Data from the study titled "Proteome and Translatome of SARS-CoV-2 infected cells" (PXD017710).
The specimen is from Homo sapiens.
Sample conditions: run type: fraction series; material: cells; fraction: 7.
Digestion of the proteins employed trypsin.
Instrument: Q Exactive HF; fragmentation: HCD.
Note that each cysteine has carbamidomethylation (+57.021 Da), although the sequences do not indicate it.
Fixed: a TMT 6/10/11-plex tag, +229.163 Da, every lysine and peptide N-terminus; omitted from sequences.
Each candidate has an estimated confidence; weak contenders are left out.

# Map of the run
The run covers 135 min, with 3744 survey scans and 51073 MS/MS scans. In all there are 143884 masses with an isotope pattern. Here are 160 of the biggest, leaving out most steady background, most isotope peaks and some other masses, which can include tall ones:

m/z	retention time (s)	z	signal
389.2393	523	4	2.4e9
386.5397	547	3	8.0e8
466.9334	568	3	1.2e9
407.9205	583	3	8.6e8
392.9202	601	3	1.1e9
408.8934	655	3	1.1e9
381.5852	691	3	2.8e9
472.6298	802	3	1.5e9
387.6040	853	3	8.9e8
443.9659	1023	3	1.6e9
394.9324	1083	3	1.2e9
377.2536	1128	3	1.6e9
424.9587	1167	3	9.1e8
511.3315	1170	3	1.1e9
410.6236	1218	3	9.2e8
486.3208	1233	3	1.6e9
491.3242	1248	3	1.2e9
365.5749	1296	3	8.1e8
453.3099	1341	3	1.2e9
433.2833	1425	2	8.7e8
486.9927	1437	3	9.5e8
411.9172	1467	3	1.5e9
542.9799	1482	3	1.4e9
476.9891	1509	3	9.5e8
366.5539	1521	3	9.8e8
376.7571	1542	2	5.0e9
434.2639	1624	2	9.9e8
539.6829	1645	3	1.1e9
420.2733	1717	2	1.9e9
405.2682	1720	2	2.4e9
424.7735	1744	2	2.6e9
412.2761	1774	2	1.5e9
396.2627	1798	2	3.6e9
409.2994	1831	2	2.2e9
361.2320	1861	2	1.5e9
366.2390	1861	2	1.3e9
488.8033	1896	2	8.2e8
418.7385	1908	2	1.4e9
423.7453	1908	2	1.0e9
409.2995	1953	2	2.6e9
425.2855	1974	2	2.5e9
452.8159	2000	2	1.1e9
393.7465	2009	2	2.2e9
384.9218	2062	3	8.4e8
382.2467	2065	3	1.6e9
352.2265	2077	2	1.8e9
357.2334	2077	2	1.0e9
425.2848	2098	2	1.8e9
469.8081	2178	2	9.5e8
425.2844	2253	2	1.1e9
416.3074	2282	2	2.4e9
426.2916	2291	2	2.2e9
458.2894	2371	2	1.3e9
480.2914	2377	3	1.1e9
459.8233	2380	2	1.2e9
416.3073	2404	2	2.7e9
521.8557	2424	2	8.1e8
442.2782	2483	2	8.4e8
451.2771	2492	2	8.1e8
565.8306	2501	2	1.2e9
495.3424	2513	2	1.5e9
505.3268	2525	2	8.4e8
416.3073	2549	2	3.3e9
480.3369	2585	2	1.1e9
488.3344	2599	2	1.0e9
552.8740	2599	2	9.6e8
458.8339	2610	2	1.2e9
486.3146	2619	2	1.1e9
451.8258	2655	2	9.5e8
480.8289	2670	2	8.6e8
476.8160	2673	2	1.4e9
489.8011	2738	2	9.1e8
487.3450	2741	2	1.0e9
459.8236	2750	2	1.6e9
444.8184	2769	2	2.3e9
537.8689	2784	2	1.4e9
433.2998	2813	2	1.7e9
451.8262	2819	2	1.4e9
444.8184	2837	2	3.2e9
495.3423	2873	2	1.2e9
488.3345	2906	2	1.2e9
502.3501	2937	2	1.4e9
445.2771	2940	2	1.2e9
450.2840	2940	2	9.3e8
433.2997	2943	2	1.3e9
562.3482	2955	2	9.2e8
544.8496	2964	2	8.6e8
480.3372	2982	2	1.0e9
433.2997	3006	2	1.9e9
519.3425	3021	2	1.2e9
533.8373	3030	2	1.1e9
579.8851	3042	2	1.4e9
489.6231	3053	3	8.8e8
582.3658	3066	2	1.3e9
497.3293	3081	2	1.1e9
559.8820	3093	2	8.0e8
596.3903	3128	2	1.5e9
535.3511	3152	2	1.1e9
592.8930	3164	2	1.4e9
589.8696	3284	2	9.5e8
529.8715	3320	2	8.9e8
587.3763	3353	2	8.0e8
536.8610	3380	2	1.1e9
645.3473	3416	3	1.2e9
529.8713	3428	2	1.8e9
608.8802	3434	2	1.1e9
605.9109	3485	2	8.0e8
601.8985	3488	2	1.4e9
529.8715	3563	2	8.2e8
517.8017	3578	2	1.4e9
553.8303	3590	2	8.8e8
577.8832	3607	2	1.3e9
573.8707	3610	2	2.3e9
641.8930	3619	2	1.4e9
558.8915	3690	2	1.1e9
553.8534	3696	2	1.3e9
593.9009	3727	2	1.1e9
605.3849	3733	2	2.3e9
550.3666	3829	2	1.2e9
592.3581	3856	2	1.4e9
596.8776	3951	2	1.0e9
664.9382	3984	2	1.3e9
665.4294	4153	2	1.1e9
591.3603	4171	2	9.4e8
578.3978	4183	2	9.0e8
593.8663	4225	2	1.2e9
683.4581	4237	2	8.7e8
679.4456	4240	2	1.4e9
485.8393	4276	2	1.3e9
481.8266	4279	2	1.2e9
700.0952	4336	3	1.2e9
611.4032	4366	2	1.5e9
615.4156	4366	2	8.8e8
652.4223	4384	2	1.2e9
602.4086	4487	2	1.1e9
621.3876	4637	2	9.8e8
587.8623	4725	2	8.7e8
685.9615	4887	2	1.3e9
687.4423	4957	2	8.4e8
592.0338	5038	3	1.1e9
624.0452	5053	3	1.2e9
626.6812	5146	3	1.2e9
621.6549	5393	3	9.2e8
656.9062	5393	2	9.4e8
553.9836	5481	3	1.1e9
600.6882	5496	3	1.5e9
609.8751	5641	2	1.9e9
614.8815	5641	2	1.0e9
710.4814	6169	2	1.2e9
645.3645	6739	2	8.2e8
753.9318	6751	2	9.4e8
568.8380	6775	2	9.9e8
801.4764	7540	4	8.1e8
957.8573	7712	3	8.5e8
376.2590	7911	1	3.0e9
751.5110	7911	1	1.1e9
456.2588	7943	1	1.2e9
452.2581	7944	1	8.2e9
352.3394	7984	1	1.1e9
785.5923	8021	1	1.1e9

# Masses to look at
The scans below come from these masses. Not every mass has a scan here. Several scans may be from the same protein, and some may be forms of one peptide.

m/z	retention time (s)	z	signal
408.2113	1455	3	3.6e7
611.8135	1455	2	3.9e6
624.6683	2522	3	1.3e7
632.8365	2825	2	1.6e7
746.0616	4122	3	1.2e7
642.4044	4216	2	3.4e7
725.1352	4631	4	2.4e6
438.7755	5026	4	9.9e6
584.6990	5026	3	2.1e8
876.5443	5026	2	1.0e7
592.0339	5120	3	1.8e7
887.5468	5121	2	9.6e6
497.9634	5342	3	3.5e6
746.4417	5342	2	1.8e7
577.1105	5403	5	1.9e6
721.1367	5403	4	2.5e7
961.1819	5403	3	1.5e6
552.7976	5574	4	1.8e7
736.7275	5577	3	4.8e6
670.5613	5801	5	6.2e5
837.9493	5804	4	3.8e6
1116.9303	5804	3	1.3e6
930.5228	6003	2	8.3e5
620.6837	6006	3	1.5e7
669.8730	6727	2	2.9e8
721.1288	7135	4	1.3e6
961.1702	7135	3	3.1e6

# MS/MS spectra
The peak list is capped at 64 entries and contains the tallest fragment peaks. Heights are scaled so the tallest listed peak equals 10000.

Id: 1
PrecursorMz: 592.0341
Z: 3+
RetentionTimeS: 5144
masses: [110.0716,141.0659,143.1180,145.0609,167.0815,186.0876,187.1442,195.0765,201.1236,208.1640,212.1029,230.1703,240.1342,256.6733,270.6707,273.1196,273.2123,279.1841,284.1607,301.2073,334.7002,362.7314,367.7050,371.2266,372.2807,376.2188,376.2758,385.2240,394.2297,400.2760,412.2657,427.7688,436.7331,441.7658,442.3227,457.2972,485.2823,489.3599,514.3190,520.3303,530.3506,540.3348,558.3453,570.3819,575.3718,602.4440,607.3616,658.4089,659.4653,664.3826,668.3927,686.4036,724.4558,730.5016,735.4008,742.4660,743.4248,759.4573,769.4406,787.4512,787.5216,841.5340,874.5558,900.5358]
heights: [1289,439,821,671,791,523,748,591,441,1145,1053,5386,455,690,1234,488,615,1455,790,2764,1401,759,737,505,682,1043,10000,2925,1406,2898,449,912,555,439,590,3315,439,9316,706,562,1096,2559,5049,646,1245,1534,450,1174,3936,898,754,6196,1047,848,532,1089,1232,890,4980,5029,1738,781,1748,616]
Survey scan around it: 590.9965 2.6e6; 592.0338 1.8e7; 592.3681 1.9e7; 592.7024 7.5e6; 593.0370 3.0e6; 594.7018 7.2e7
First choice: AVGTQTLSGAGLLK
Estimated confidence: near certain
From: Sorting nexin-1 (SNX1, Q13596)
Assignments: int SG at 145.0609 | int GAG at 186.0876 | int LS at 201.1236 | whole tag at 230.1703 | int SGAG at 273.1196 | a1+ at 273.2123 | b1+ at 301.2073 | a2+ at 372.2807 | y1+ at 376.2758 | b2+ at 400.2760 | b3+ at 457.2972 | y2+ at 489.3599 | a4+ at 530.3506 | b4-H2O+ at 540.3348 | b4+ at 558.3453 | y3+ at 602.4440 | a5+ at 658.4089 | y4+ at 659.4653 | b5-H2O+ at 668.3927 | b5+ at 686.4036 | y5+ at 730.5016 | a6+ at 759.4573 | b6-H2O+ at 769.4406 | b6+ at 787.4512 | y6+ at 787.5216 | y7+ at 874.5558 | b7+ at 900.5358
Likely interfering peptide: VLQATVVAVGSGSK (3+, m/z 592.03): b2+ at 442.3227 | y3+ at 520.3303 | b3+ at 570.3819 | y4+ at 607.3616 | y5+ at 664.3826 | b5+ at 742.4660 | b6+ at 841.5340

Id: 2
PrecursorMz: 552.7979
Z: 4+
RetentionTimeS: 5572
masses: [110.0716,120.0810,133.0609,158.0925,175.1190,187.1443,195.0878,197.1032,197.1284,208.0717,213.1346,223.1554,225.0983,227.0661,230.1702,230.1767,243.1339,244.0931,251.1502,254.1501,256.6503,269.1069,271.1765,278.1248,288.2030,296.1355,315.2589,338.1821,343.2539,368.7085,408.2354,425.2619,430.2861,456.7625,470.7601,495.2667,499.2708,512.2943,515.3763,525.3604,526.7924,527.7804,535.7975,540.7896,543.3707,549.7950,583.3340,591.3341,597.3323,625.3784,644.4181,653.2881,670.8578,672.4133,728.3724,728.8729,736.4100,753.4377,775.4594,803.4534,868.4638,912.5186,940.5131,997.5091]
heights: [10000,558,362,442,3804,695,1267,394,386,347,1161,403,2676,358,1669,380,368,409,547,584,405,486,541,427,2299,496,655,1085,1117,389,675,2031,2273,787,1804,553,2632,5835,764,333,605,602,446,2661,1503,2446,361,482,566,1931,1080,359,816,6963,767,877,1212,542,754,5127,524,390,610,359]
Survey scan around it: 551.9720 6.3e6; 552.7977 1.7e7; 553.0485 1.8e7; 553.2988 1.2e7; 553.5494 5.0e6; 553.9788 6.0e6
First choice: ISIEMHGTLEDQLSHLR
Estimated confidence: near certain
From: Alpha-actinin-1 (ACTN1, P12814)
Assignments: imm. H at 110.0716 | y1-NH3+ at 158.0925 | y1+ at 175.1190 | int HG at 195.0878 | int SH-CO at 197.1032 | y3++ at 213.1346 | int HL-CO at 223.1554 | int SH at 225.0983 | whole tag at 230.1702 | int IE at 243.1339 | int DQ at 244.0931 | int HL at 251.1502 | y4++ at 256.6503 | int MH at 269.1069 | y2-NH3+ at 271.1765 | int HGT-H2O at 278.1248 | y2+ at 288.2030 | int HGT at 296.1355 | a1+ at 315.2589 | int LSH at 338.1821 | b1+ at 343.2539 | y6-NH3++ at 368.7085 | y3-NH3+ at 408.2354 | y3+ at 425.2619 | b2+ at 430.2861 | b6++ at 470.7601 | y4-NH3+ at 495.2667 | b7++ at 499.2708 | y4+ at 512.2943 | a3+ at 515.3763 | b3-H2O+ at 525.3604 | b8-H2O++ at 540.7896 | b3+ at 543.3707 | b8++ at 549.7950 | b9-H2O++ at 597.3323 | y5+ at 625.3784 | a4+ at 644.4181 | b10++ at 670.8578 | b4+ at 672.4133 | b11++ at 728.3724 | b11++ M+1 at 728.8729 | y6-NH3+ at 736.4100 | y6+ at 753.4377 | a5+ at 775.4594 | b5+ at 803.4534 | y7+ at 868.4638 | a6+ at 912.5186 | b6+ at 940.5131 | y8+ at 997.5091

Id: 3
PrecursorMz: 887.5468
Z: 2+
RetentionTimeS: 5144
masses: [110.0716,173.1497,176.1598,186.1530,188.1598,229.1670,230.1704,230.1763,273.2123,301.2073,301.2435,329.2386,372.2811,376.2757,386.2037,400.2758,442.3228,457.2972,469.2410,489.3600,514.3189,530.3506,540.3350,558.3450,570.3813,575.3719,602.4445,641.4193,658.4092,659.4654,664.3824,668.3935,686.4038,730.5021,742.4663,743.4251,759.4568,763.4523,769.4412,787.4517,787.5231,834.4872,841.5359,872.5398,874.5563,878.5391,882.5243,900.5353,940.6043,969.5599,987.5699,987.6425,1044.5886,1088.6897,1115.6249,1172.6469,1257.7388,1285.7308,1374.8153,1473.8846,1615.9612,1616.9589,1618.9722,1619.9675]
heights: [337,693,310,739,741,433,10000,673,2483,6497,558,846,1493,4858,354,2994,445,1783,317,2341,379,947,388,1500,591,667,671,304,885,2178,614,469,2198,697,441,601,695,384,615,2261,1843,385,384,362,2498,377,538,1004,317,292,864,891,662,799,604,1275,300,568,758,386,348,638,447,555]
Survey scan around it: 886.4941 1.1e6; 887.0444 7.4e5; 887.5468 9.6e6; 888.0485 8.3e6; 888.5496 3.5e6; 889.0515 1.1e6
Same neutral mass as scan 1, in a different charge state and at about the same time. Recurring here: scan 1's b7+, y1+, y2+, y3+, y4+, y5+, y6+ and y7+.
First choice: AVGTQTLSGAGLLK
Estimated confidence: near certain
From: Sorting nexin-1 (SNX1, Q13596)
Assignments: whole tag at 230.1704 | a1+ at 273.2123 | b1+ at 301.2073 | a2+ at 372.2811 | y1+ at 376.2757 | int VGTQ at 386.2037 | b2+ at 400.2758 | b3+ at 457.2972 | y2+ at 489.3600 | a4+ at 530.3506 | b4-H2O+ at 540.3350 | b4+ at 558.3450 | y3+ at 602.4445 | a5+ at 658.4092 | y4+ at 659.4654 | b5-H2O+ at 668.3935 | b5+ at 686.4038 | y5+ at 730.5021 | a6+ at 759.4568 | b6-H2O+ at 769.4412 | b6+ at 787.4517 | y6+ at 787.5231 | a7+ at 872.5398 | y7+ at 874.5563 | prec-H2O++ at 878.5391 | b7-H2O+ at 882.5243 | b7+ at 900.5353 | b8-H2O+ at 969.5599 | b8+ at 987.5699 | y8+ at 987.6425 | b9+ at 1044.5886 | y9+ at 1088.6897 | b10+ at 1115.6249 | b11+ at 1172.6469 | a12+ at 1257.7388 | b12+ at 1285.7308 | y12+ at 1374.8153 | y13+ at 1473.8846
Likely interfering peptide: VLQATVVAVGSGSK (2+, m/z 887.55): b2+ at 442.3228 | b3+ at 570.3813 | b4+ at 641.4193 | y5+ at 664.3824 | b5+ at 742.4663 | y6+ at 763.4523 | y7+ at 834.4872 | b6+ at 841.5359 | b7+ at 940.6043

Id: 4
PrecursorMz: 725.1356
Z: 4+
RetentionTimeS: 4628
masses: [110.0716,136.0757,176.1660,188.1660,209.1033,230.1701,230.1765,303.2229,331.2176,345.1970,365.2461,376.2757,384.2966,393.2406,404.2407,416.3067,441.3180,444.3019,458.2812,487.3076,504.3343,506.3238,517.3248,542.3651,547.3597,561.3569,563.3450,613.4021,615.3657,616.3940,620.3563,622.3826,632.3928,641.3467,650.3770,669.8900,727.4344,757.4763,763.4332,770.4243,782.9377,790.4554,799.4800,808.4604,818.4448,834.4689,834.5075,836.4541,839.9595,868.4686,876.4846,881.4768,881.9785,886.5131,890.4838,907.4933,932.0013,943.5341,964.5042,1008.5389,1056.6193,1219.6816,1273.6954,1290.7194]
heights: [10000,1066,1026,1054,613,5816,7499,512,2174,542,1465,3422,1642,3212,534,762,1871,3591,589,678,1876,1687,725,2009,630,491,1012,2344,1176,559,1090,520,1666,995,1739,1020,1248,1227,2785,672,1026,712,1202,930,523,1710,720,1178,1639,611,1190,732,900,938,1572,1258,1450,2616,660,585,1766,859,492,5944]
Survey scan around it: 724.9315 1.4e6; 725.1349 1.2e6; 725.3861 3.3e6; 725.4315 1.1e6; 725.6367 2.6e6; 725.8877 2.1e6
First choice: TIPWLENRVPENTM[Oxidation]HAMQQK
Estimated confidence: near certain
From: Alpha-actinin-1 (ACTN1, P12814)
Assignments: imm. H at 110.0716 | whole tag at 230.1701 | a1+ at 303.2229 | b1+ at 331.2176 | y1+ at 376.2757 | a2+ at 416.3067 | b2+ at 444.3019 | y2-NH3+ at 487.3076 | y2+ at 504.3343 | y3-NH3+ at 615.3657 | b8++ at 620.3563 | y3+ at 632.3928 | b9++ at 669.8900 | b4+ at 727.4344 | y4+ at 763.4332 | b11++ at 782.9377 | y5+ at 834.4689 | b12++ at 839.9595 | b13-H2O++ at 881.4768 | b13-H2O++ M+1 at 881.9785 | b13++ at 890.4838

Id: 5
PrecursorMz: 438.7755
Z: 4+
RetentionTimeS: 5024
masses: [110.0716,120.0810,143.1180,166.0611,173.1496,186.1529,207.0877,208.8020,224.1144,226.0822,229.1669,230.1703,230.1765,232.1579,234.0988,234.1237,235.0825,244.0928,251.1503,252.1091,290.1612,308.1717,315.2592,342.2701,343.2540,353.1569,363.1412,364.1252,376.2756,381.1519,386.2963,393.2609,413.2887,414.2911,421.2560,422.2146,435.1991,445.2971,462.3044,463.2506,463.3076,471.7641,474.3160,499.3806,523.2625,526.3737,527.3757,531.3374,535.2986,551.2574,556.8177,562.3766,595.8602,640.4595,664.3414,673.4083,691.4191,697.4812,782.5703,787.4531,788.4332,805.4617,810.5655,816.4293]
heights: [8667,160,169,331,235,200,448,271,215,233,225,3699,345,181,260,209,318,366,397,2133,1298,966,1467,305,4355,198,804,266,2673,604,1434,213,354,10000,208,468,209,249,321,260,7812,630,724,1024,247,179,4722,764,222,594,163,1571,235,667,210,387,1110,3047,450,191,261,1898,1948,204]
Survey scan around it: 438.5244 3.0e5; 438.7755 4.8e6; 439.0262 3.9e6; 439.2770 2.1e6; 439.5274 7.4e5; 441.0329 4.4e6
First choice: LAILGIHNEVSK
Estimated confidence: near certain
From: Alpha-actinin-1 (ACTN1, P12814)
Assignments: imm. H at 110.0716 | int HN-CO at 224.1144 | int NE-H2O at 226.0822 | whole tag at 230.1703 | y2++ at 232.1579 | int NE at 244.0928 | int IH at 251.1503 | int HN at 252.1091 | int GIH at 308.1717 | a1+ at 315.2592 | b1+ at 343.2540 | int HNE-H2O at 363.1412 | y1+ at 376.2756 | int HNE at 381.1519 | a2+ at 386.2963 | b2+ at 414.2911 | int LGIH at 421.2560 | int GIHN at 422.2146 | y2-H2O+ at 445.2971 | y6-NH3++ at 463.2506 | y2+ at 463.3076 | y6++ at 471.7641 | b7++ at 474.3160 | a3+ at 499.3806 | b3+ at 527.3757 | b8++ at 531.3374 | y8++ at 556.8177 | y3+ at 562.3766 | b9++ at 595.8602 | b4+ at 640.4595 | y4-H2O+ at 673.4083 | y4+ at 691.4191 | b5+ at 697.4812 | a6+ at 782.5703 | y5-H2O+ at 787.4531 | y5-NH3+ at 788.4332 | y5+ at 805.4617 | b6+ at 810.5655

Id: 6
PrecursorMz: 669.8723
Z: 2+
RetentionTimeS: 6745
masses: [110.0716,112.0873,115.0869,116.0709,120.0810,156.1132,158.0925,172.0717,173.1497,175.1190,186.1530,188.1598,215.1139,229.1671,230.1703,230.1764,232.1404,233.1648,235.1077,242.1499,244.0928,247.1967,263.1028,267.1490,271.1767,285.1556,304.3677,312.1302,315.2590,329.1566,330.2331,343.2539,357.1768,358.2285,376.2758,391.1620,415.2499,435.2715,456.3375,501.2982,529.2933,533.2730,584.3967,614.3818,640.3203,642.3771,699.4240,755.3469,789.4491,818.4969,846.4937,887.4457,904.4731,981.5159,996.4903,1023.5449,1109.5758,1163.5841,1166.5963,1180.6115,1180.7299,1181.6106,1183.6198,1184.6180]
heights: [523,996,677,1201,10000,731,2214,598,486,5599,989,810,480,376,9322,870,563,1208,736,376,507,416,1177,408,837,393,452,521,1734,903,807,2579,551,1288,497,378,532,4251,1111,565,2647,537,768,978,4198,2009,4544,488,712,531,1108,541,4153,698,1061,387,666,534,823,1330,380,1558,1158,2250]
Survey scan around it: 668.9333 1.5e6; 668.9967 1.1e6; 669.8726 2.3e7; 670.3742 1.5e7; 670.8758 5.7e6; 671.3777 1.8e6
First choice: QGNLFDFLR
Estimated confidence: very likely
From: Isoform 2 of 5'-nucleotidase domain-containing protein 2 (NT5DC2, Q9H857-2) (or a close relative)
Assignments: imm. R-NH3 at 112.0873 | imm. F at 120.0810 | y1-NH3+ at 158.0925 | int GN at 172.0717 | y1+ at 175.1190 | whole tag at 230.1703 | int FD-CO at 235.1077 | int FD at 263.1028 | y2-NH3+ at 271.1767 | int GNL at 285.1556 | a1+ at 330.2331 | b1+ at 358.2285 | b2+ at 415.2499 | y3+ at 435.2715 | a3+ at 501.2982 | b3+ at 529.2933 | y4-NH3+ at 533.2730 | a4+ at 614.3818 | b4+ at 642.3771 | b5+ at 789.4491 | b6-NH3+ at 887.4457 | b6+ at 904.4731 | y8+ at 981.5159
Likely interfering peptide: LLQDFFNGR (2+, m/z 669.87): y2+ at 232.1404 | b2+ at 456.3375 | b3+ at 584.3967 | y5+ at 640.3203 | b4+ at 699.4240 | y6+ at 755.3469 | b5+ at 846.4937 | y8+ at 996.4903

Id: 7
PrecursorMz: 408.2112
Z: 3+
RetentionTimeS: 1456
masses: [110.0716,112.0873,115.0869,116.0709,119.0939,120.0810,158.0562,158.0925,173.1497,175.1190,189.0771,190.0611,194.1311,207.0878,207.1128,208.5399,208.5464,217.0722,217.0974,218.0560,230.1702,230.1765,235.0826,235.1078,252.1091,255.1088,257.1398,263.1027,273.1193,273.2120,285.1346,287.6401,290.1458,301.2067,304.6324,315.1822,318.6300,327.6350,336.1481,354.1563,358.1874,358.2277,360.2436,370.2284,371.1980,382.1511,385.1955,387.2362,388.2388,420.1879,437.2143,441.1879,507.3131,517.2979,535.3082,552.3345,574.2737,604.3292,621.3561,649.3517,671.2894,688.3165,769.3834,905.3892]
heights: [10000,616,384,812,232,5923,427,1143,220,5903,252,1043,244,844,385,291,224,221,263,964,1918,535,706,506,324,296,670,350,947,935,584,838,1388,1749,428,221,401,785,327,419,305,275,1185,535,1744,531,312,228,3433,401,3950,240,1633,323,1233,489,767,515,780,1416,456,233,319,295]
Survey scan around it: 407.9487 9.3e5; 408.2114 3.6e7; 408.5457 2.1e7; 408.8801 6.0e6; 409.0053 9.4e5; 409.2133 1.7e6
First choice: ASFNHFDR
Estimated confidence: near certain
From: Alpha-actinin-1 (ACTN1, P12814) (or a close relative)
Assignments: imm. H at 110.0716 | imm. R-NH3 at 112.0873 | imm. F at 120.0810 | y1-NH3+ at 158.0925 | y1+ at 175.1190 | int SF-CO at 207.1128 | int SF-H2O at 217.0974 | whole tag at 230.1702 | int SF at 235.1078 | int NH at 252.1091 | int HF-CO at 257.1398 | int FD at 263.1027 | y2-NH3+ at 273.1193 | a1+ at 273.2120 | int HF at 285.1346 | y4++ at 287.6401 | y2+ at 290.1458 | b1+ at 301.2067 | y5-NH3++ at 336.1481 | a2+ at 360.2436 | b2-H2O+ at 370.2284 | b5-NH3++ at 385.1955 | b2+ at 388.2388 | y3-NH3+ at 420.1879 | y3+ at 437.2143 | a3+ at 507.3131 | b3-H2O+ at 517.2979 | b3+ at 535.3082 | y4+ at 574.2737 | a4+ at 621.3561 | b4+ at 649.3517 | y5-NH3+ at 671.2894 | y5+ at 688.3165 | b5-NH3+ at 769.3834 | y7-NH3+ at 905.3892

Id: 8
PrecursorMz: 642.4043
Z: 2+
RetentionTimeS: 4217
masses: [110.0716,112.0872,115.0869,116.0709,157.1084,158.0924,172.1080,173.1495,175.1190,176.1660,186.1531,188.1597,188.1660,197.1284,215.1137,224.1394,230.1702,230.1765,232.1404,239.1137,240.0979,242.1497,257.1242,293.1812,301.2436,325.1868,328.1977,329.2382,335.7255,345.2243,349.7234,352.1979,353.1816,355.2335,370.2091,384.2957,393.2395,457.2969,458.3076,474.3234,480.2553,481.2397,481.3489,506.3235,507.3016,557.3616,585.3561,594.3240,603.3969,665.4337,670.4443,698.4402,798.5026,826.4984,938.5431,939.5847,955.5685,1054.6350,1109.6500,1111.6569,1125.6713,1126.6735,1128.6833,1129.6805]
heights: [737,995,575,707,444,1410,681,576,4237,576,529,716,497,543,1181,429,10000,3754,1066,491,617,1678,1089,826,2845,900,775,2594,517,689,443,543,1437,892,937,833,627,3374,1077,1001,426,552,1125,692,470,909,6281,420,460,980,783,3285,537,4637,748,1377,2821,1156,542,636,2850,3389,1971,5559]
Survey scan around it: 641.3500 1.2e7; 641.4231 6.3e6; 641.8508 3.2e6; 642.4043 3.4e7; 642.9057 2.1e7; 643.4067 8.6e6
First choice: VQQIQLLGR
Estimated confidence: near certain
From: Golgi-associated PDZ and coiled-coil motif-containing protein (GOPC, Q9HD26)
Assignments: imm. R-NH3 at 112.0872 | y1-H2O+ at 157.1084 | y1-NH3+ at 158.0924 | y1+ at 175.1190 | y2-NH3+ at 215.1137 | whole tag at 230.1702 | y2+ at 232.1404 | int QI at 242.1497 | int QQ at 257.1242 | a1+ at 301.2436 | y3-NH3+ at 328.1977 | b1+ at 329.2382 | y3+ at 345.2243 | int IQL at 355.2335 | int QQI at 370.2091 | b2+ at 457.2969 | y4+ at 458.3076 | a3+ at 557.3616 | b3+ at 585.3561 | a4+ at 670.4443 | b4+ at 698.4402 | a5+ at 798.5026 | b5+ at 826.4984 | y8-NH3+ at 938.5431 | b6+ at 939.5847 | y8+ at 955.5685

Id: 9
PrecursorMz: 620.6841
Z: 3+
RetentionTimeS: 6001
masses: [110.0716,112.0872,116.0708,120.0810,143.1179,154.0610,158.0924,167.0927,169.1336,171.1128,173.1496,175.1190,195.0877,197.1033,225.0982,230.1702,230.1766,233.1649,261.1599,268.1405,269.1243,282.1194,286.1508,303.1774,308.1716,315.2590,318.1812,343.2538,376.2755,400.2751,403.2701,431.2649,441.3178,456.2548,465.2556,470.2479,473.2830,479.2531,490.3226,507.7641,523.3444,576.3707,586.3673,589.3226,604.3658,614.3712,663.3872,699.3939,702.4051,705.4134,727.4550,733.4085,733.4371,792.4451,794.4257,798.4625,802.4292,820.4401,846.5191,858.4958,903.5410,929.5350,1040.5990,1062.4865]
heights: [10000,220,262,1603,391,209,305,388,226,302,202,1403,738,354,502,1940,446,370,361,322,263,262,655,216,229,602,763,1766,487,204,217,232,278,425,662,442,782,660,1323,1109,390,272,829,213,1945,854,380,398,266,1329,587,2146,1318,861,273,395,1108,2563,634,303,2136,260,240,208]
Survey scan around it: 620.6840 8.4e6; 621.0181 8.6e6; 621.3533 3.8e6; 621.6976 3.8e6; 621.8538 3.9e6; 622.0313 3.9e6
First choice: LFNESHGIFLGLQR
Estimated confidence: near certain
From: Nuclear pore complex protein Nup85 (NUP85, Q9BW27)
Assignments: imm. H at 110.0716 | imm. R-NH3 at 112.0872 | imm. F at 120.0810 | int GI-CO at 143.1179 | y1-NH3+ at 158.0924 | int HG-CO at 167.0927 | int GI at 171.1128 | y1+ at 175.1190 | int HG at 195.0877 | int SH-CO at 197.1033 | int SH at 225.0982 | whole tag at 230.1702 | int IF-CO at 233.1649 | int IF at 261.1599 | int SHG at 282.1194 | y2-NH3+ at 286.1508 | y2+ at 303.1774 | int HGI at 308.1716 | a1+ at 315.2590 | int GIF at 318.1812 | b1+ at 343.2538 | int GIFL at 431.2649 | y4-NH3+ at 456.2548 | b6-H2O++ at 470.2479 | y4+ at 473.2830 | b6++ at 479.2531 | b2+ at 490.3226 | b7++ at 507.7641 | a3+ at 576.3707 | y5+ at 586.3673 | b3+ at 604.3658 | a4+ at 705.4134 | b4+ at 733.4085 | y6+ at 733.4371 | a5+ at 792.4451 | b5-H2O+ at 802.4292 | b5+ at 820.4401 | y7+ at 846.5191 | y8+ at 903.5410 | y9+ at 1040.5990

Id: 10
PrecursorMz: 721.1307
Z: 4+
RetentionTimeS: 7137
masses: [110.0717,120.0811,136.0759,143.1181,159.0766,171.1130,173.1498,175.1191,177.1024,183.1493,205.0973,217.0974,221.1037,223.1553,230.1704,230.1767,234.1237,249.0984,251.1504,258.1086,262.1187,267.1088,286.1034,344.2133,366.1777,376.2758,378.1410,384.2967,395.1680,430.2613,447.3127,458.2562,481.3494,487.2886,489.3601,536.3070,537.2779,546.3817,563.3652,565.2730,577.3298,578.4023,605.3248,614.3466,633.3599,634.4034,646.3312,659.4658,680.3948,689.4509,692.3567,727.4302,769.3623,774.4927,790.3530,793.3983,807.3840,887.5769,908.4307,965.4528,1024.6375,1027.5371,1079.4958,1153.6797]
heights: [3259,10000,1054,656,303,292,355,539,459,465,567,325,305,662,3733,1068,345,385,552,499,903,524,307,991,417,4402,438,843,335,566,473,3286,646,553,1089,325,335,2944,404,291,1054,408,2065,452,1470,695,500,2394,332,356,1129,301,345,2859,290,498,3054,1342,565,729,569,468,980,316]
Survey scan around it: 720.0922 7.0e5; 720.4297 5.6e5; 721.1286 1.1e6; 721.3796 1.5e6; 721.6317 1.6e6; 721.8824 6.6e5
First choice: NNFSDTGNFGFGIQEHIDLGIK
Estimated confidence: near certain
From: Large ribosomal subunit protein uL5 (RPL11, P62913)
Assignments: imm. H at 110.0717 | imm. F at 120.0811 | int GI-CO at 143.1181 | int TG at 159.0766 | int GI at 171.1130 | int FG-CO at 177.1024 | int FG at 205.0973 | int HI-CO at 223.1553 | whole tag at 230.1704 | int NF-CO at 234.1237 | int EH-H2O at 249.0984 | int HI at 251.1504 | int QE at 258.1086 | int NF at 262.1187 | int EH at 267.1088 | b1+ at 344.2133 | int HID at 366.1777 | y1+ at 376.2758 | int QEH at 395.1680 | a2+ at 430.2613 | b2+ at 458.2562 | y2+ at 489.3601 | y3+ at 546.3817 | a3+ at 577.3298 | b3+ at 605.3248 | y4+ at 659.4658 | b4+ at 692.3567 | y5+ at 774.4927 | b5-NH3+ at 790.3530 | b5+ at 807.3840 | y6+ at 887.5769 | b6+ at 908.4307 | b7+ at 965.4528 | y7+ at 1024.6375 | b8+ at 1079.4958 | y8+ at 1153.6797

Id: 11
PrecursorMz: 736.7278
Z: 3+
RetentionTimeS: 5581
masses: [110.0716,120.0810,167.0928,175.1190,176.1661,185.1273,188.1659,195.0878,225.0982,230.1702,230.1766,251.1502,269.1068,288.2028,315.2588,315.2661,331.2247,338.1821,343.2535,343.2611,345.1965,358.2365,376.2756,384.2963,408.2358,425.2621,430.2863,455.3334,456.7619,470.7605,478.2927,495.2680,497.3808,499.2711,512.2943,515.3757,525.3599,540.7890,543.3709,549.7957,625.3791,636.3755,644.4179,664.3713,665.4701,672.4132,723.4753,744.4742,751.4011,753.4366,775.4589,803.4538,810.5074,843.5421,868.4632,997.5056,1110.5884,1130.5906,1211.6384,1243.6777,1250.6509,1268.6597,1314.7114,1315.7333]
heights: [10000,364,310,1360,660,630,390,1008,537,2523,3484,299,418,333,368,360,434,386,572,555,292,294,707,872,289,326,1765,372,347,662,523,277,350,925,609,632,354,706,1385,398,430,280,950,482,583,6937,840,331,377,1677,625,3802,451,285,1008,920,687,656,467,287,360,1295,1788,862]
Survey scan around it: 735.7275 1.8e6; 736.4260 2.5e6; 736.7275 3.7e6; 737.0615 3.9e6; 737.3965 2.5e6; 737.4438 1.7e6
The same neutral mass as scan 2, in a different charge state and at about the same time. Recurring here: scan 2's y1+, y2+, y3+, y4+, y5+, y6+, y7+ and y8+.
First choice: ISIEMHGTLEDQLSHLR
Estimated confidence: near certain
From: Alpha-actinin-1 (ACTN1, P12814)
Assignments: imm. H at 110.0716 | int HG-CO at 167.0928 | y1+ at 175.1190 | int HG at 195.0878 | int SH at 225.0982 | whole tag at 230.1702 | int HL at 251.1502 | int MH at 269.1068 | y2+ at 288.2028 | a1+ at 315.2588 | int LSH at 338.1821 | b1+ at 343.2535 | y3-NH3+ at 408.2358 | y3+ at 425.2621 | b2+ at 430.2863 | b6++ at 470.7605 | y4-NH3+ at 495.2680 | b7++ at 499.2711 | y4+ at 512.2943 | a3+ at 515.3757 | b3-H2O+ at 525.3599 | b8-H2O++ at 540.7890 | b3+ at 543.3709 | b8++ at 549.7957 | y5+ at 625.3791 | a4+ at 644.4179 | b4+ at 672.4132 | y6+ at 753.4366 | a5+ at 775.4589 | b5+ at 803.4538 | y7+ at 868.4632 | y8+ at 997.5056 | y9+ at 1110.5884 | y10+ at 1211.6384 | y11-H2O+ at 1250.6509 | y11+ at 1268.6597

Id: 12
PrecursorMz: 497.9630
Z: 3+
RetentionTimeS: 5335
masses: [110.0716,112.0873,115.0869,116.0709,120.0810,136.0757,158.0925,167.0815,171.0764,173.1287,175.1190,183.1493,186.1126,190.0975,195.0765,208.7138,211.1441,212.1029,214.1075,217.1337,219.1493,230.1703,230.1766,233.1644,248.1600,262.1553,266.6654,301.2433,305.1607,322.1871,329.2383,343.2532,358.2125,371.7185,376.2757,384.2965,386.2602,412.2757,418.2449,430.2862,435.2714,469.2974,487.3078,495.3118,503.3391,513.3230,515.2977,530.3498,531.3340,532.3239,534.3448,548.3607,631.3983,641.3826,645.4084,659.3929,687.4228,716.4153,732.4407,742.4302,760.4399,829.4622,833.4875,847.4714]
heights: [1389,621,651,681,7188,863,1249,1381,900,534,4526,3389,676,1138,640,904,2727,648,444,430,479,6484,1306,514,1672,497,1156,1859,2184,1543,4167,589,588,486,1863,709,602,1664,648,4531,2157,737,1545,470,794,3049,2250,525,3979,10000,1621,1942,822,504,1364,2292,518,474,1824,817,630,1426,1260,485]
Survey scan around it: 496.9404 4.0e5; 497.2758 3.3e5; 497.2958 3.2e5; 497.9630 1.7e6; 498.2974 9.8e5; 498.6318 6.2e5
First choice: VTTQTSLPLFR
Estimated confidence: near certain
From: Sorting nexin-1 (SNX1, Q13596)
Assignments: imm. R-NH3 at 112.0873 | imm. F at 120.0810 | y1-NH3+ at 158.0925 | y1+ at 175.1190 | int LP-CO at 183.1493 | int LP at 211.1441 | whole tag at 230.1703 | y4++ at 266.6654 | a1+ at 301.2433 | y2-NH3+ at 305.1607 | y2+ at 322.1871 | b1+ at 329.2383 | y6-NH3++ at 358.2125 | b2-H2O+ at 412.2757 | y3-NH3+ at 418.2449 | b2+ at 430.2862 | y3+ at 435.2714 | a3+ at 503.3391 | b3-H2O+ at 513.3230 | y4-NH3+ at 515.2977 | b3+ at 531.3340 | y4+ at 532.3239 | a4+ at 631.3983 | b4-H2O+ at 641.3826 | y5+ at 645.4084 | b4+ at 659.3929 | y6+ at 732.4407 | b5-H2O+ at 742.4302 | b5+ at 760.4399 | b6-H2O+ at 829.4622 | y7+ at 833.4875 | b6+ at 847.4714

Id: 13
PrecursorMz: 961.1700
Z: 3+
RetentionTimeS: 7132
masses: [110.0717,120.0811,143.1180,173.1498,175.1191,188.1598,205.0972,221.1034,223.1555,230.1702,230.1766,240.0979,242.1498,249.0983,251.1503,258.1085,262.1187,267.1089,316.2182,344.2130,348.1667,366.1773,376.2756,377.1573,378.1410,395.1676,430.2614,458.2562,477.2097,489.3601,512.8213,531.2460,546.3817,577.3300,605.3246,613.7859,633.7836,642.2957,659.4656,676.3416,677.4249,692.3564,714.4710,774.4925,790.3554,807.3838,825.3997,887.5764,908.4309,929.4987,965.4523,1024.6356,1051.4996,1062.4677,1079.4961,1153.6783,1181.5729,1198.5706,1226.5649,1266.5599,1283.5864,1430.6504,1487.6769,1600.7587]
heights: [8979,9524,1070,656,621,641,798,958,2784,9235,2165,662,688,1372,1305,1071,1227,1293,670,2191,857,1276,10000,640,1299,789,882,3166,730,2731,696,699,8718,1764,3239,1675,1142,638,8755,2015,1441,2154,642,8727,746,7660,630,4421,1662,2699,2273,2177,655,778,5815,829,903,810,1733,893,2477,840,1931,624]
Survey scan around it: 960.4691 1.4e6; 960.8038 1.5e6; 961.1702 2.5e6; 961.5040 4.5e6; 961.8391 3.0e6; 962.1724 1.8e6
Same neutral mass as scan 10, at another charge and at about the same time. The peaks in common include scan 10's y1+, y2+, y3+, y4+, y5+, y6+, y7+ and y8+.
First choice: NNFSDTGNFGFGIQEHIDLGIK
Estimated confidence: near certain
From: Large ribosomal subunit protein uL5 (RPL11, P62913)
Assignments: imm. H at 110.0717 | imm. F at 120.0811 | int FG at 205.0972 | int HI-CO at 223.1555 | whole tag at 230.1702 | int QE-H2O at 240.0979 | int IQ at 242.1498 | int EH-H2O at 249.0983 | int HI at 251.1503 | int QE at 258.1085 | int NF at 262.1187 | int EH at 267.1089 | a1+ at 316.2182 | b1+ at 344.2130 | int HID at 366.1773 | y1+ at 376.2756 | int QEH-H2O at 377.1573 | int QEH at 395.1676 | a2+ at 430.2614 | b2+ at 458.2562 | y2+ at 489.3601 | y7++ at 512.8213 | y3+ at 546.3817 | a3+ at 577.3300 | b3+ at 605.3246 | y4+ at 659.4656 | b4+ at 692.3564 | y5+ at 774.4925 | b5-NH3+ at 790.3554 | b5+ at 807.3838 | y6+ at 887.5764 | b6+ at 908.4309 | b7+ at 965.4523 | y7+ at 1024.6356 | a8+ at 1051.4996 | b8-NH3+ at 1062.4677 | b8+ at 1079.4961 | y8+ at 1153.6783 | a9+ at 1198.5706 | b9+ at 1226.5649 | b10-NH3+ at 1266.5599 | b10+ at 1283.5864 | b11+ at 1430.6504 | b12+ at 1487.6769 | b13+ at 1600.7587

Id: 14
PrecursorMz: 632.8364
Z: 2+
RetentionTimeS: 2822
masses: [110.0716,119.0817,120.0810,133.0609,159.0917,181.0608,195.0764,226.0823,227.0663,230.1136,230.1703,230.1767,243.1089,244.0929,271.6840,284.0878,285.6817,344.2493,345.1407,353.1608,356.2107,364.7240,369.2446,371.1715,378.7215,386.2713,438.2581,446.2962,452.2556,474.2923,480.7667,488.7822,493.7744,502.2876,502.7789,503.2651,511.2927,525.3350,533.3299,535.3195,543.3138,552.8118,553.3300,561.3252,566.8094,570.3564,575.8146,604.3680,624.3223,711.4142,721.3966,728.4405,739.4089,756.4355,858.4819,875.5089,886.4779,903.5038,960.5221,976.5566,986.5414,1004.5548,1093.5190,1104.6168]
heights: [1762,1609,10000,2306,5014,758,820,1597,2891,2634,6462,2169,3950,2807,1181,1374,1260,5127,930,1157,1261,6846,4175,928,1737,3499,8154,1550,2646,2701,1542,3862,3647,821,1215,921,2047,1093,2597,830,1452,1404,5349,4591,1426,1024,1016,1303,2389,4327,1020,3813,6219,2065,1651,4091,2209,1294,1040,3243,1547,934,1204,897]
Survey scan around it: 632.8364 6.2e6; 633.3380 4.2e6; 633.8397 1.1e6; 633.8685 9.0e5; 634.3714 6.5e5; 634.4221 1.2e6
First choice: RPSWFTQN
Estimated confidence: near certain
From: Large ribosomal subunit protein bL32m (MRPL32, Q9BYC8)
Assignments: imm. F at 120.0810 | y1+ at 133.0609 | imm. W at 159.0917 | whole tag at 230.1703 | y2-H2O+ at 243.1089 | y2-NH3+ at 244.0929 | y3-NH3+ at 345.1407 | int PSW-H2O at 353.1608 | int PSW at 371.1715 | b4++ at 378.7215 | b1+ at 386.2713 | b5++ at 452.2556 | b6-H2O++ at 493.7744 | b6++ at 502.7789 | b3-NH3+ at 553.3300 | b7++ at 566.8094 | b3+ at 570.3564 | prec-NH3++ at 624.3223 | a4+ at 728.4405 | b4-NH3+ at 739.4089 | b4+ at 756.4355 | a5+ at 875.5089 | b5-NH3+ at 886.4779 | b5+ at 903.5038 | a6+ at 976.5566 | b6-H2O+ at 986.5414 | b6+ at 1004.5548

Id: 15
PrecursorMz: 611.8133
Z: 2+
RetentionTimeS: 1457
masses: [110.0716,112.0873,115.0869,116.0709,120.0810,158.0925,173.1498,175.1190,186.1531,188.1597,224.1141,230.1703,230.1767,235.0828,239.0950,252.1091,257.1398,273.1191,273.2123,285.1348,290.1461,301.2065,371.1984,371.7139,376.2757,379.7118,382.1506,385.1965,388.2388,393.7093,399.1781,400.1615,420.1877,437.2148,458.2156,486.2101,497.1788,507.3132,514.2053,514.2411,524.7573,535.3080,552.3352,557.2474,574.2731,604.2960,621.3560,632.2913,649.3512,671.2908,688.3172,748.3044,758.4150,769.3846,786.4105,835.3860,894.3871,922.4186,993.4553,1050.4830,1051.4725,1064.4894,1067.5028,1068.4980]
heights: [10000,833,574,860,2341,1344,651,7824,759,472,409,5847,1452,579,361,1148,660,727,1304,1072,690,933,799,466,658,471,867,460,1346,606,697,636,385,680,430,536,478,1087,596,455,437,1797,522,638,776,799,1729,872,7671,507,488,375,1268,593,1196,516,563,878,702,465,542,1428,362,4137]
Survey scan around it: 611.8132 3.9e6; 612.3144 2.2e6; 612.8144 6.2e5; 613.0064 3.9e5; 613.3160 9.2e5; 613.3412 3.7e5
The same neutral mass as scan 7, at another charge and at about the same time. Shared peaks include that scan's b2+, b3+, b4+, y1+, y2+, y3+, y4+ and y5+.
First choice: ASFNHFDR
Estimated confidence: near certain
From: Alpha-actinin-1 (ACTN1, P12814) (or a close relative)
Assignments: imm. H at 110.0716 | imm. R-NH3 at 112.0873 | imm. F at 120.0810 | y1-NH3+ at 158.0925 | y1+ at 175.1190 | int NH-CO at 224.1141 | whole tag at 230.1703 | int NH at 252.1091 | int HF-CO at 257.1398 | y2-NH3+ at 273.1191 | a1+ at 273.2123 | int HF at 285.1348 | y2+ at 290.1461 | b1+ at 301.2065 | b5-NH3++ at 385.1965 | b2+ at 388.2388 | b5++ at 393.7093 | int FNH at 399.1781 | int HFD at 400.1615 | y3-NH3+ at 420.1877 | y3+ at 437.2148 | int SFNH at 486.2101 | a3+ at 507.3132 | int NHFD at 514.2053 | b7++ at 524.7573 | b3+ at 535.3080 | y4-NH3+ at 557.2474 | y4+ at 574.2731 | a4+ at 621.3560 | b4+ at 649.3512 | y5-NH3+ at 671.2908 | y5+ at 688.3172 | a5+ at 758.4150 | b5-NH3+ at 769.3846 | b5+ at 786.4105 | y6+ at 835.3860 | y7+ at 922.4186

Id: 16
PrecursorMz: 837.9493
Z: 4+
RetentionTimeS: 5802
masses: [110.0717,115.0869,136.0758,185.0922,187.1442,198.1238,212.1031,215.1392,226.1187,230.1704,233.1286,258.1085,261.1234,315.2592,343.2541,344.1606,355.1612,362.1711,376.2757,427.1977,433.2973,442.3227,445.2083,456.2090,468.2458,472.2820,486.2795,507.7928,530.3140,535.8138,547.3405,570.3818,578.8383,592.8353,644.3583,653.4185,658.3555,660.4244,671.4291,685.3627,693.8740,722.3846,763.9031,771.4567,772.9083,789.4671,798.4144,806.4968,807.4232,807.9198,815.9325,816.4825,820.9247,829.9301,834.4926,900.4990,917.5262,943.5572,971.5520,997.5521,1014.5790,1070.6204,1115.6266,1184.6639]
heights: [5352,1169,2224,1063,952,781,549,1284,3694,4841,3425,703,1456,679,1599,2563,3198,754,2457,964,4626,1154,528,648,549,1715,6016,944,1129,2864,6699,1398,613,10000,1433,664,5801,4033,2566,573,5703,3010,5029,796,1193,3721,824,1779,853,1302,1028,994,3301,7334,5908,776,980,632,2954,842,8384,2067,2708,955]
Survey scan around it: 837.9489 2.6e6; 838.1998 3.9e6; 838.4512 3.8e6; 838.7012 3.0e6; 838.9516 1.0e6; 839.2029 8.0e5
First choice: IVQTYHVNMAGTNPYTTITPQEINGK
Estimated confidence: near certain
From: Alpha-actinin-1 (ACTN1, P12814)
Assignments: imm. H at 110.0717 | imm. Y at 136.0758 | int TI-CO at 187.1442 | int PQ-CO at 198.1238 | int NP at 212.1031 | int TI at 215.1392 | int PQ at 226.1187 | whole tag at 230.1704 | int PY-CO at 233.1286 | int QE at 258.1085 | int PY at 261.1234 | a1+ at 315.2592 | b1+ at 343.2541 | int PYT-H2O at 344.1606 | int PQE at 355.1612 | int PYT at 362.1711 | y1+ at 376.2757 | y2+ at 433.2973 | b2+ at 442.3227 | int TPQE at 456.2090 | int PQEI at 468.2458 | b6++ at 486.2795 | y7++ at 507.7928 | y3-NH3+ at 530.3140 | b7++ at 535.8138 | y3+ at 547.3405 | b3+ at 570.3818 | b8++ at 592.8353 | b4-H2O+ at 653.4185 | b9++ at 658.3555 | y4+ at 660.4244 | b4+ at 671.4291 | b10-NH3++ at 685.3627 | b10++ at 693.8740 | b11++ at 722.3846 | b12-H2O++ at 763.9031 | y5-H2O+ at 771.4567 | b12++ at 772.9083 | y5+ at 789.4671 | a5+ at 806.4968 | b5-H2O+ at 816.4825 | b13-H2O++ at 820.9247 | b13++ at 829.9301 | b5+ at 834.4926 | y6-NH3+ at 900.4990 | y6+ at 917.5262 | a6+ at 943.5572 | b6+ at 971.5520 | y7-NH3+ at 997.5521 | y7+ at 1014.5790 | b7+ at 1070.6204 | y8+ at 1115.6266 | b8+ at 1184.6639

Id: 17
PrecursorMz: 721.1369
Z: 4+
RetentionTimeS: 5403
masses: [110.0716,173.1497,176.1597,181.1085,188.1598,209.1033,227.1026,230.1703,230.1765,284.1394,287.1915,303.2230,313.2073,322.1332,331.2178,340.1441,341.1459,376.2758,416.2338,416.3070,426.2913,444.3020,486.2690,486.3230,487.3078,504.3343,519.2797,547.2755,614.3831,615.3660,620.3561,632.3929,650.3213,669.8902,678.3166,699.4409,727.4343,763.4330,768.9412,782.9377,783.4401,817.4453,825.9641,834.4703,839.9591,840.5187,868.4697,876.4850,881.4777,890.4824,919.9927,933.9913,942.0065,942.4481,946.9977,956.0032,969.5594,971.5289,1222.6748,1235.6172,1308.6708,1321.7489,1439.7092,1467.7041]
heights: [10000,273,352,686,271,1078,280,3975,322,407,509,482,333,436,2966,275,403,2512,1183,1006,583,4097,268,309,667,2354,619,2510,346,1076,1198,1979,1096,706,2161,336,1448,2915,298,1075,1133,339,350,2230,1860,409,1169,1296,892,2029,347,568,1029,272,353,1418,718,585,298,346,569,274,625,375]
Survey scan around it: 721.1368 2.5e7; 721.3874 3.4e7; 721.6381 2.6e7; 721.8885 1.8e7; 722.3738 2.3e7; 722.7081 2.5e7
Against scan 4, this peptide measures about 15.99 Da lighter. The peaks in common include scan 4's b11++, b12++, b13++, y1+, y2+, y3+, y4+ and y5+.
First choice: TIPWLENRVPENTMHAMQQK
Estimated confidence: near certain
From: Alpha-actinin-1 (ACTN1, P12814)
Assignments: imm. H at 110.0716 | int HA-CO at 181.1085 | int HA at 209.1033 | int PE at 227.1026 | whole tag at 230.1703 | int PW at 284.1394 | a1+ at 303.2230 | b1+ at 331.2178 | int MHA at 340.1441 | int PEN at 341.1459 | y1+ at 376.2758 | a2+ at 416.3070 | b2-H2O+ at 426.2913 | b2+ at 444.3020 | y6++ at 486.2690 | y2-H2O+ at 486.3230 | y2-NH3+ at 487.3078 | y2+ at 504.3343 | y3-H2O+ at 614.3831 | y3-NH3+ at 615.3660 | b8++ at 620.3561 | y3+ at 632.3929 | b9++ at 669.8902 | a4+ at 699.4409 | b4+ at 727.4343 | y4+ at 763.4330 | b11++ at 782.9377 | b11++ M+1 at 783.4401 | y5-NH3+ at 817.4453 | y5+ at 834.4703 | b12++ at 839.9591 | b5+ at 840.5187 | b13-H2O++ at 881.4777 | b13++ at 890.4824 | b14-H2O++ at 946.9977 | b14++ at 956.0032 | b6+ at 969.5594 | y6+ at 971.5289 | b8-NH3+ at 1222.6748 | b9-NH3+ at 1321.7489

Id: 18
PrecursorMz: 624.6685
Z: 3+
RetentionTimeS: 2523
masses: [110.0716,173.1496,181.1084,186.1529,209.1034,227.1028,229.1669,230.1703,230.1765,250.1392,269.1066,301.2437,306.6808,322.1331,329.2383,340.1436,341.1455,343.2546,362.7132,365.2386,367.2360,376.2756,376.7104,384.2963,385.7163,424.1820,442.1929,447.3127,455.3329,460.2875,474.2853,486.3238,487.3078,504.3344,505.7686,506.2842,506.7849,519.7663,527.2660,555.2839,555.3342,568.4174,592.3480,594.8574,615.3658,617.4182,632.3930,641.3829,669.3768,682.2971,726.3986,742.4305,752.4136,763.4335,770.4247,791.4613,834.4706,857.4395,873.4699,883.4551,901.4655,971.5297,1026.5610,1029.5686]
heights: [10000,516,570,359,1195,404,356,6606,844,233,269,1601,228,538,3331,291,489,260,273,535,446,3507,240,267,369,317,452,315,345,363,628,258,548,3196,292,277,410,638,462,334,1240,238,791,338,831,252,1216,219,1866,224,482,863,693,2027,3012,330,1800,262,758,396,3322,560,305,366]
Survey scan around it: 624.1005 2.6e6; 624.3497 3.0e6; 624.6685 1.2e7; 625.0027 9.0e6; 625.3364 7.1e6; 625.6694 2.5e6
Against scan 17, this peptide measures about 1009.53 Da lighter. The peaks in common include that scan's y1+, y2+, y3+, y4+, y5+ and y6+.
First choice: VPENTMHAMQQK
Estimated confidence: near certain
From: Alpha-actinin-1 (ACTN1, P12814)
Assignments: imm. H at 110.0716 | int HA-CO at 181.1084 | int HA at 209.1034 | int PE at 227.1028 | whole tag at 230.1703 | int MH at 269.1066 | a1+ at 301.2437 | b1+ at 329.2383 | int MHA at 340.1436 | int PEN at 341.1455 | y1+ at 376.2756 | int PENT at 442.1929 | y2-H2O+ at 486.3238 | y2-NH3+ at 487.3078 | y2+ at 504.3344 | b7++ at 519.7663 | b8++ at 555.2839 | b3+ at 555.3342 | y3-NH3+ at 615.3658 | y3+ at 632.3930 | a4+ at 641.3829 | b4+ at 669.3768 | a5+ at 742.4305 | b5-H2O+ at 752.4136 | y4+ at 763.4335 | b5+ at 770.4247 | y5+ at 834.4706 | a6+ at 873.4699 | b6-H2O+ at 883.4551 | b6+ at 901.4655 | y6+ at 971.5297

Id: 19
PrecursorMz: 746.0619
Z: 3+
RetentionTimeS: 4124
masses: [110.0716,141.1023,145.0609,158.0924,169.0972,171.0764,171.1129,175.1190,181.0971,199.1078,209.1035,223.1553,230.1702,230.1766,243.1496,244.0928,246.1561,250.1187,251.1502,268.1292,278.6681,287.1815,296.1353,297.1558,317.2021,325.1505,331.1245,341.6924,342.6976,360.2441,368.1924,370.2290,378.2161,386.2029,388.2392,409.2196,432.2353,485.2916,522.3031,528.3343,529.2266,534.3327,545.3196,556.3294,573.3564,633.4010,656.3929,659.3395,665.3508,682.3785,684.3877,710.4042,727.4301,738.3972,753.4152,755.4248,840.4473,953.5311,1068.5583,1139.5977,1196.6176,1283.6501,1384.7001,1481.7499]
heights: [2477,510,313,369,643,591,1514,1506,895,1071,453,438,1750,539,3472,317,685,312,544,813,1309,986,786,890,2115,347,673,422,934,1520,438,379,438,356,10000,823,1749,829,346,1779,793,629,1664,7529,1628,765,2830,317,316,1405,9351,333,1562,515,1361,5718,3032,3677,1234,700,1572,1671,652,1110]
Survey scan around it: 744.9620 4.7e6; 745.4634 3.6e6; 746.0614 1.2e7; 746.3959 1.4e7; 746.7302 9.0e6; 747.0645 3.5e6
First choice: SAPAQAPTSGADLSAHLWAR
Estimated confidence: near certain
From: Isoform 2 of 5'-nucleotidase domain-containing protein 2 (NT5DC2, Q9H857-2)
Assignments: imm. H at 110.0716 | int AP-CO at 141.1023 | int SG at 145.0609 | y1-NH3+ at 158.0924 | int AP at 169.0972 | int PT-CO at 171.1129 | y1+ at 175.1190 | int PT-H2O at 181.0971 | int PT at 199.1078 | int AH at 209.1035 | int HL-CO at 223.1553 | whole tag at 230.1702 | int GAD at 244.0928 | y2+ at 246.1561 | int HL at 251.1502 | int SAH at 296.1353 | int PAQ at 297.1558 | b1+ at 317.2021 | int SGAD at 331.1245 | y5++ at 341.6924 | a2+ at 360.2441 | int APAQ at 368.1924 | b2-H2O+ at 370.2290 | b2+ at 388.2392 | int LSAH at 409.2196 | y3+ at 432.2353 | b3+ at 485.2916 | a4+ at 528.3343 | int PTSGAD at 529.2266 | y4+ at 545.3196 | b4+ at 556.3294 | a5+ at 656.3929 | y5-NH3+ at 665.3508 | y5+ at 682.3785 | b5+ at 684.3877 | a6+ at 727.4301 | b6-NH3+ at 738.3972 | y6+ at 753.4152 | b6+ at 755.4248 | y7+ at 840.4473 | b8+ at 953.5311 | y9+ at 1068.5583 | y10+ at 1139.5977 | y11+ at 1196.6176 | b12+ at 1283.6501 | y13+ at 1384.7001 | y14+ at 1481.7499

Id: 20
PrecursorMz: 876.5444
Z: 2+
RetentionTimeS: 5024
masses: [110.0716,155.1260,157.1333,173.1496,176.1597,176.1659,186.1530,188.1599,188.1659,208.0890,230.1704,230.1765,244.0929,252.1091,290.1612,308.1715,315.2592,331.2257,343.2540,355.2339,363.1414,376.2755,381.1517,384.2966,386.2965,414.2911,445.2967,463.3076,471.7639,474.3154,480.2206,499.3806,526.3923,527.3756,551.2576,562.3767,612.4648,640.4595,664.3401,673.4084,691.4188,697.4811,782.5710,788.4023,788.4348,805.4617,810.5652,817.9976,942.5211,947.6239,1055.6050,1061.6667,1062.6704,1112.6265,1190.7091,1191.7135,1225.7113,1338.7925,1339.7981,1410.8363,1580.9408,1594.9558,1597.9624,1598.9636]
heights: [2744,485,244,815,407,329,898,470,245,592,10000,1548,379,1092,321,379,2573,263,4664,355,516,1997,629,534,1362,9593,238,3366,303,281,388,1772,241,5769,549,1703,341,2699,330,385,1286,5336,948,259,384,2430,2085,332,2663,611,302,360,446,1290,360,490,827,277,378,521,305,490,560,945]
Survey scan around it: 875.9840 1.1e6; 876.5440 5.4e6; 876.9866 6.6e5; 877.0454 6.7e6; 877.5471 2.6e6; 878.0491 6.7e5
Same neutral mass as scan 5, in a different charge state and at about the same time. The peaks in common include that scan's b6+, b7++, y1+, y2+, y3+, y4+, y5+ and y6++.
First choice: LAILGIHNEVSK
Estimated confidence: near certain
From: Alpha-actinin-1 (ACTN1, P12814)
Assignments: imm. H at 110.0716 | whole tag at 230.1704 | int NE at 244.0929 | int HN at 252.1091 | int GIH at 308.1715 | a1+ at 315.2592 | b1+ at 343.2540 | int AILG at 355.2339 | int HNE-H2O at 363.1414 | y1+ at 376.2755 | int HNE at 381.1517 | a2+ at 386.2965 | b2+ at 414.2911 | y2-H2O+ at 445.2967 | y2+ at 463.3076 | y6++ at 471.7639 | b7++ at 474.3154 | int HNEV at 480.2206 | a3+ at 499.3806 | b3+ at 527.3756 | y3+ at 562.3767 | a4+ at 612.4648 | b4+ at 640.4595 | y4-H2O+ at 673.4084 | y4+ at 691.4188 | b5+ at 697.4811 | a6+ at 782.5710 | y5-NH3+ at 788.4348 | y5+ at 805.4617 | b6+ at 810.5652 | y6+ at 942.5211 | b7+ at 947.6239 | y7+ at 1055.6050 | b8+ at 1061.6667 | b8+ M+1 at 1062.6704 | y8+ at 1112.6265 | b9+ at 1190.7091 | b9+ M+1 at 1191.7135 | y9+ at 1225.7113 | y10+ at 1338.7925 | y10+ M+1 at 1339.7981

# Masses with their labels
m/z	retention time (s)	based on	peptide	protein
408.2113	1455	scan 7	ASFNHFDR	ACTN1 (or a close relative)
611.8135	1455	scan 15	ASFNHFDR	ACTN1 (or a close relative)
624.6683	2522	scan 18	VPENTMHAMQQK	ACTN1
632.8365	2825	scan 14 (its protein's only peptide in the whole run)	RPSWFTQN	MRPL32 (rests on one peptide)
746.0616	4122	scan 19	SAPAQAPTSGADLSAHLWAR	NT5DC2
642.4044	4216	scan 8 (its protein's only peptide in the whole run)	VQQIQLLGR	GOPC (rests on one peptide)
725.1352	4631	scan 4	TIPWLENRVPENTM[Oxidation]HAMQQK	ACTN1
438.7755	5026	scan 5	LAILGIHNEVSK	ACTN1
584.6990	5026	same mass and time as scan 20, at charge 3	LAILGIHNEVSK	ACTN1
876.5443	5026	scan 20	LAILGIHNEVSK	ACTN1
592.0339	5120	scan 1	AVGTQTLSGAGLLK	SNX1
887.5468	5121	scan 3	AVGTQTLSGAGLLK	SNX1
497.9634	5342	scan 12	VTTQTSLPLFR	SNX1
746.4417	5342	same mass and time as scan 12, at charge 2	VTTQTSLPLFR	SNX1
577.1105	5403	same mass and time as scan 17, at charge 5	TIPWLENRVPENTMHAMQQK	ACTN1
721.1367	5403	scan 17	TIPWLENRVPENTMHAMQQK	ACTN1
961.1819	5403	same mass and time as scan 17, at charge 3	TIPWLENRVPENTMHAMQQK	ACTN1
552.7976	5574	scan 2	ISIEMHGTLEDQLSHLR	ACTN1
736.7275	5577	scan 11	ISIEMHGTLEDQLSHLR	ACTN1
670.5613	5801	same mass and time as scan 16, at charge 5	IVQTYHVNMAGTNPYTTITPQEINGK	ACTN1
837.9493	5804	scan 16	IVQTYHVNMAGTNPYTTITPQEINGK	ACTN1
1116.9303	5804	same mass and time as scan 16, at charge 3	IVQTYHVNMAGTNPYTTITPQEINGK	ACTN1
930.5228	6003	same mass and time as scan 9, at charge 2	LFNESHGIFLGLQR	NUP85
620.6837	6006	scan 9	LFNESHGIFLGLQR	NUP85
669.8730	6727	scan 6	QGNLFDFLR	NT5DC2 (or a close relative)
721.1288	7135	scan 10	NNFSDTGNFGFGIQEHIDLGIK	RPL11
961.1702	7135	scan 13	NNFSDTGNFGFGIQEHIDLGIK	RPL11

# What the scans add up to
- Scans 1, 3 and 12: 2 peptides of Sorting nexin-1 (SNX1, Q13596). These scans cover residues 167-177 and 273-286 of its 522 residues.
- Scans 2, 4, 5, 7, 11, 15, 16, 17, 18 and 20: 6 peptides of Alpha-actinin-1 (ACTN1, P12814). These scans cover residues 293-312, 566-603, 656-672 and 753-760 of its 892 residues. 1 of the peptides could also come from a close relative.
- Scans 6 and 19: 2 peptides of Isoform 2 of 5'-nucleotidase domain-containing protein 2 (NT5DC2, Q9H857-2). These scans cover residues 49-68 and 373-381 of its 557 residues. 1 of the peptides could also come from a close relative.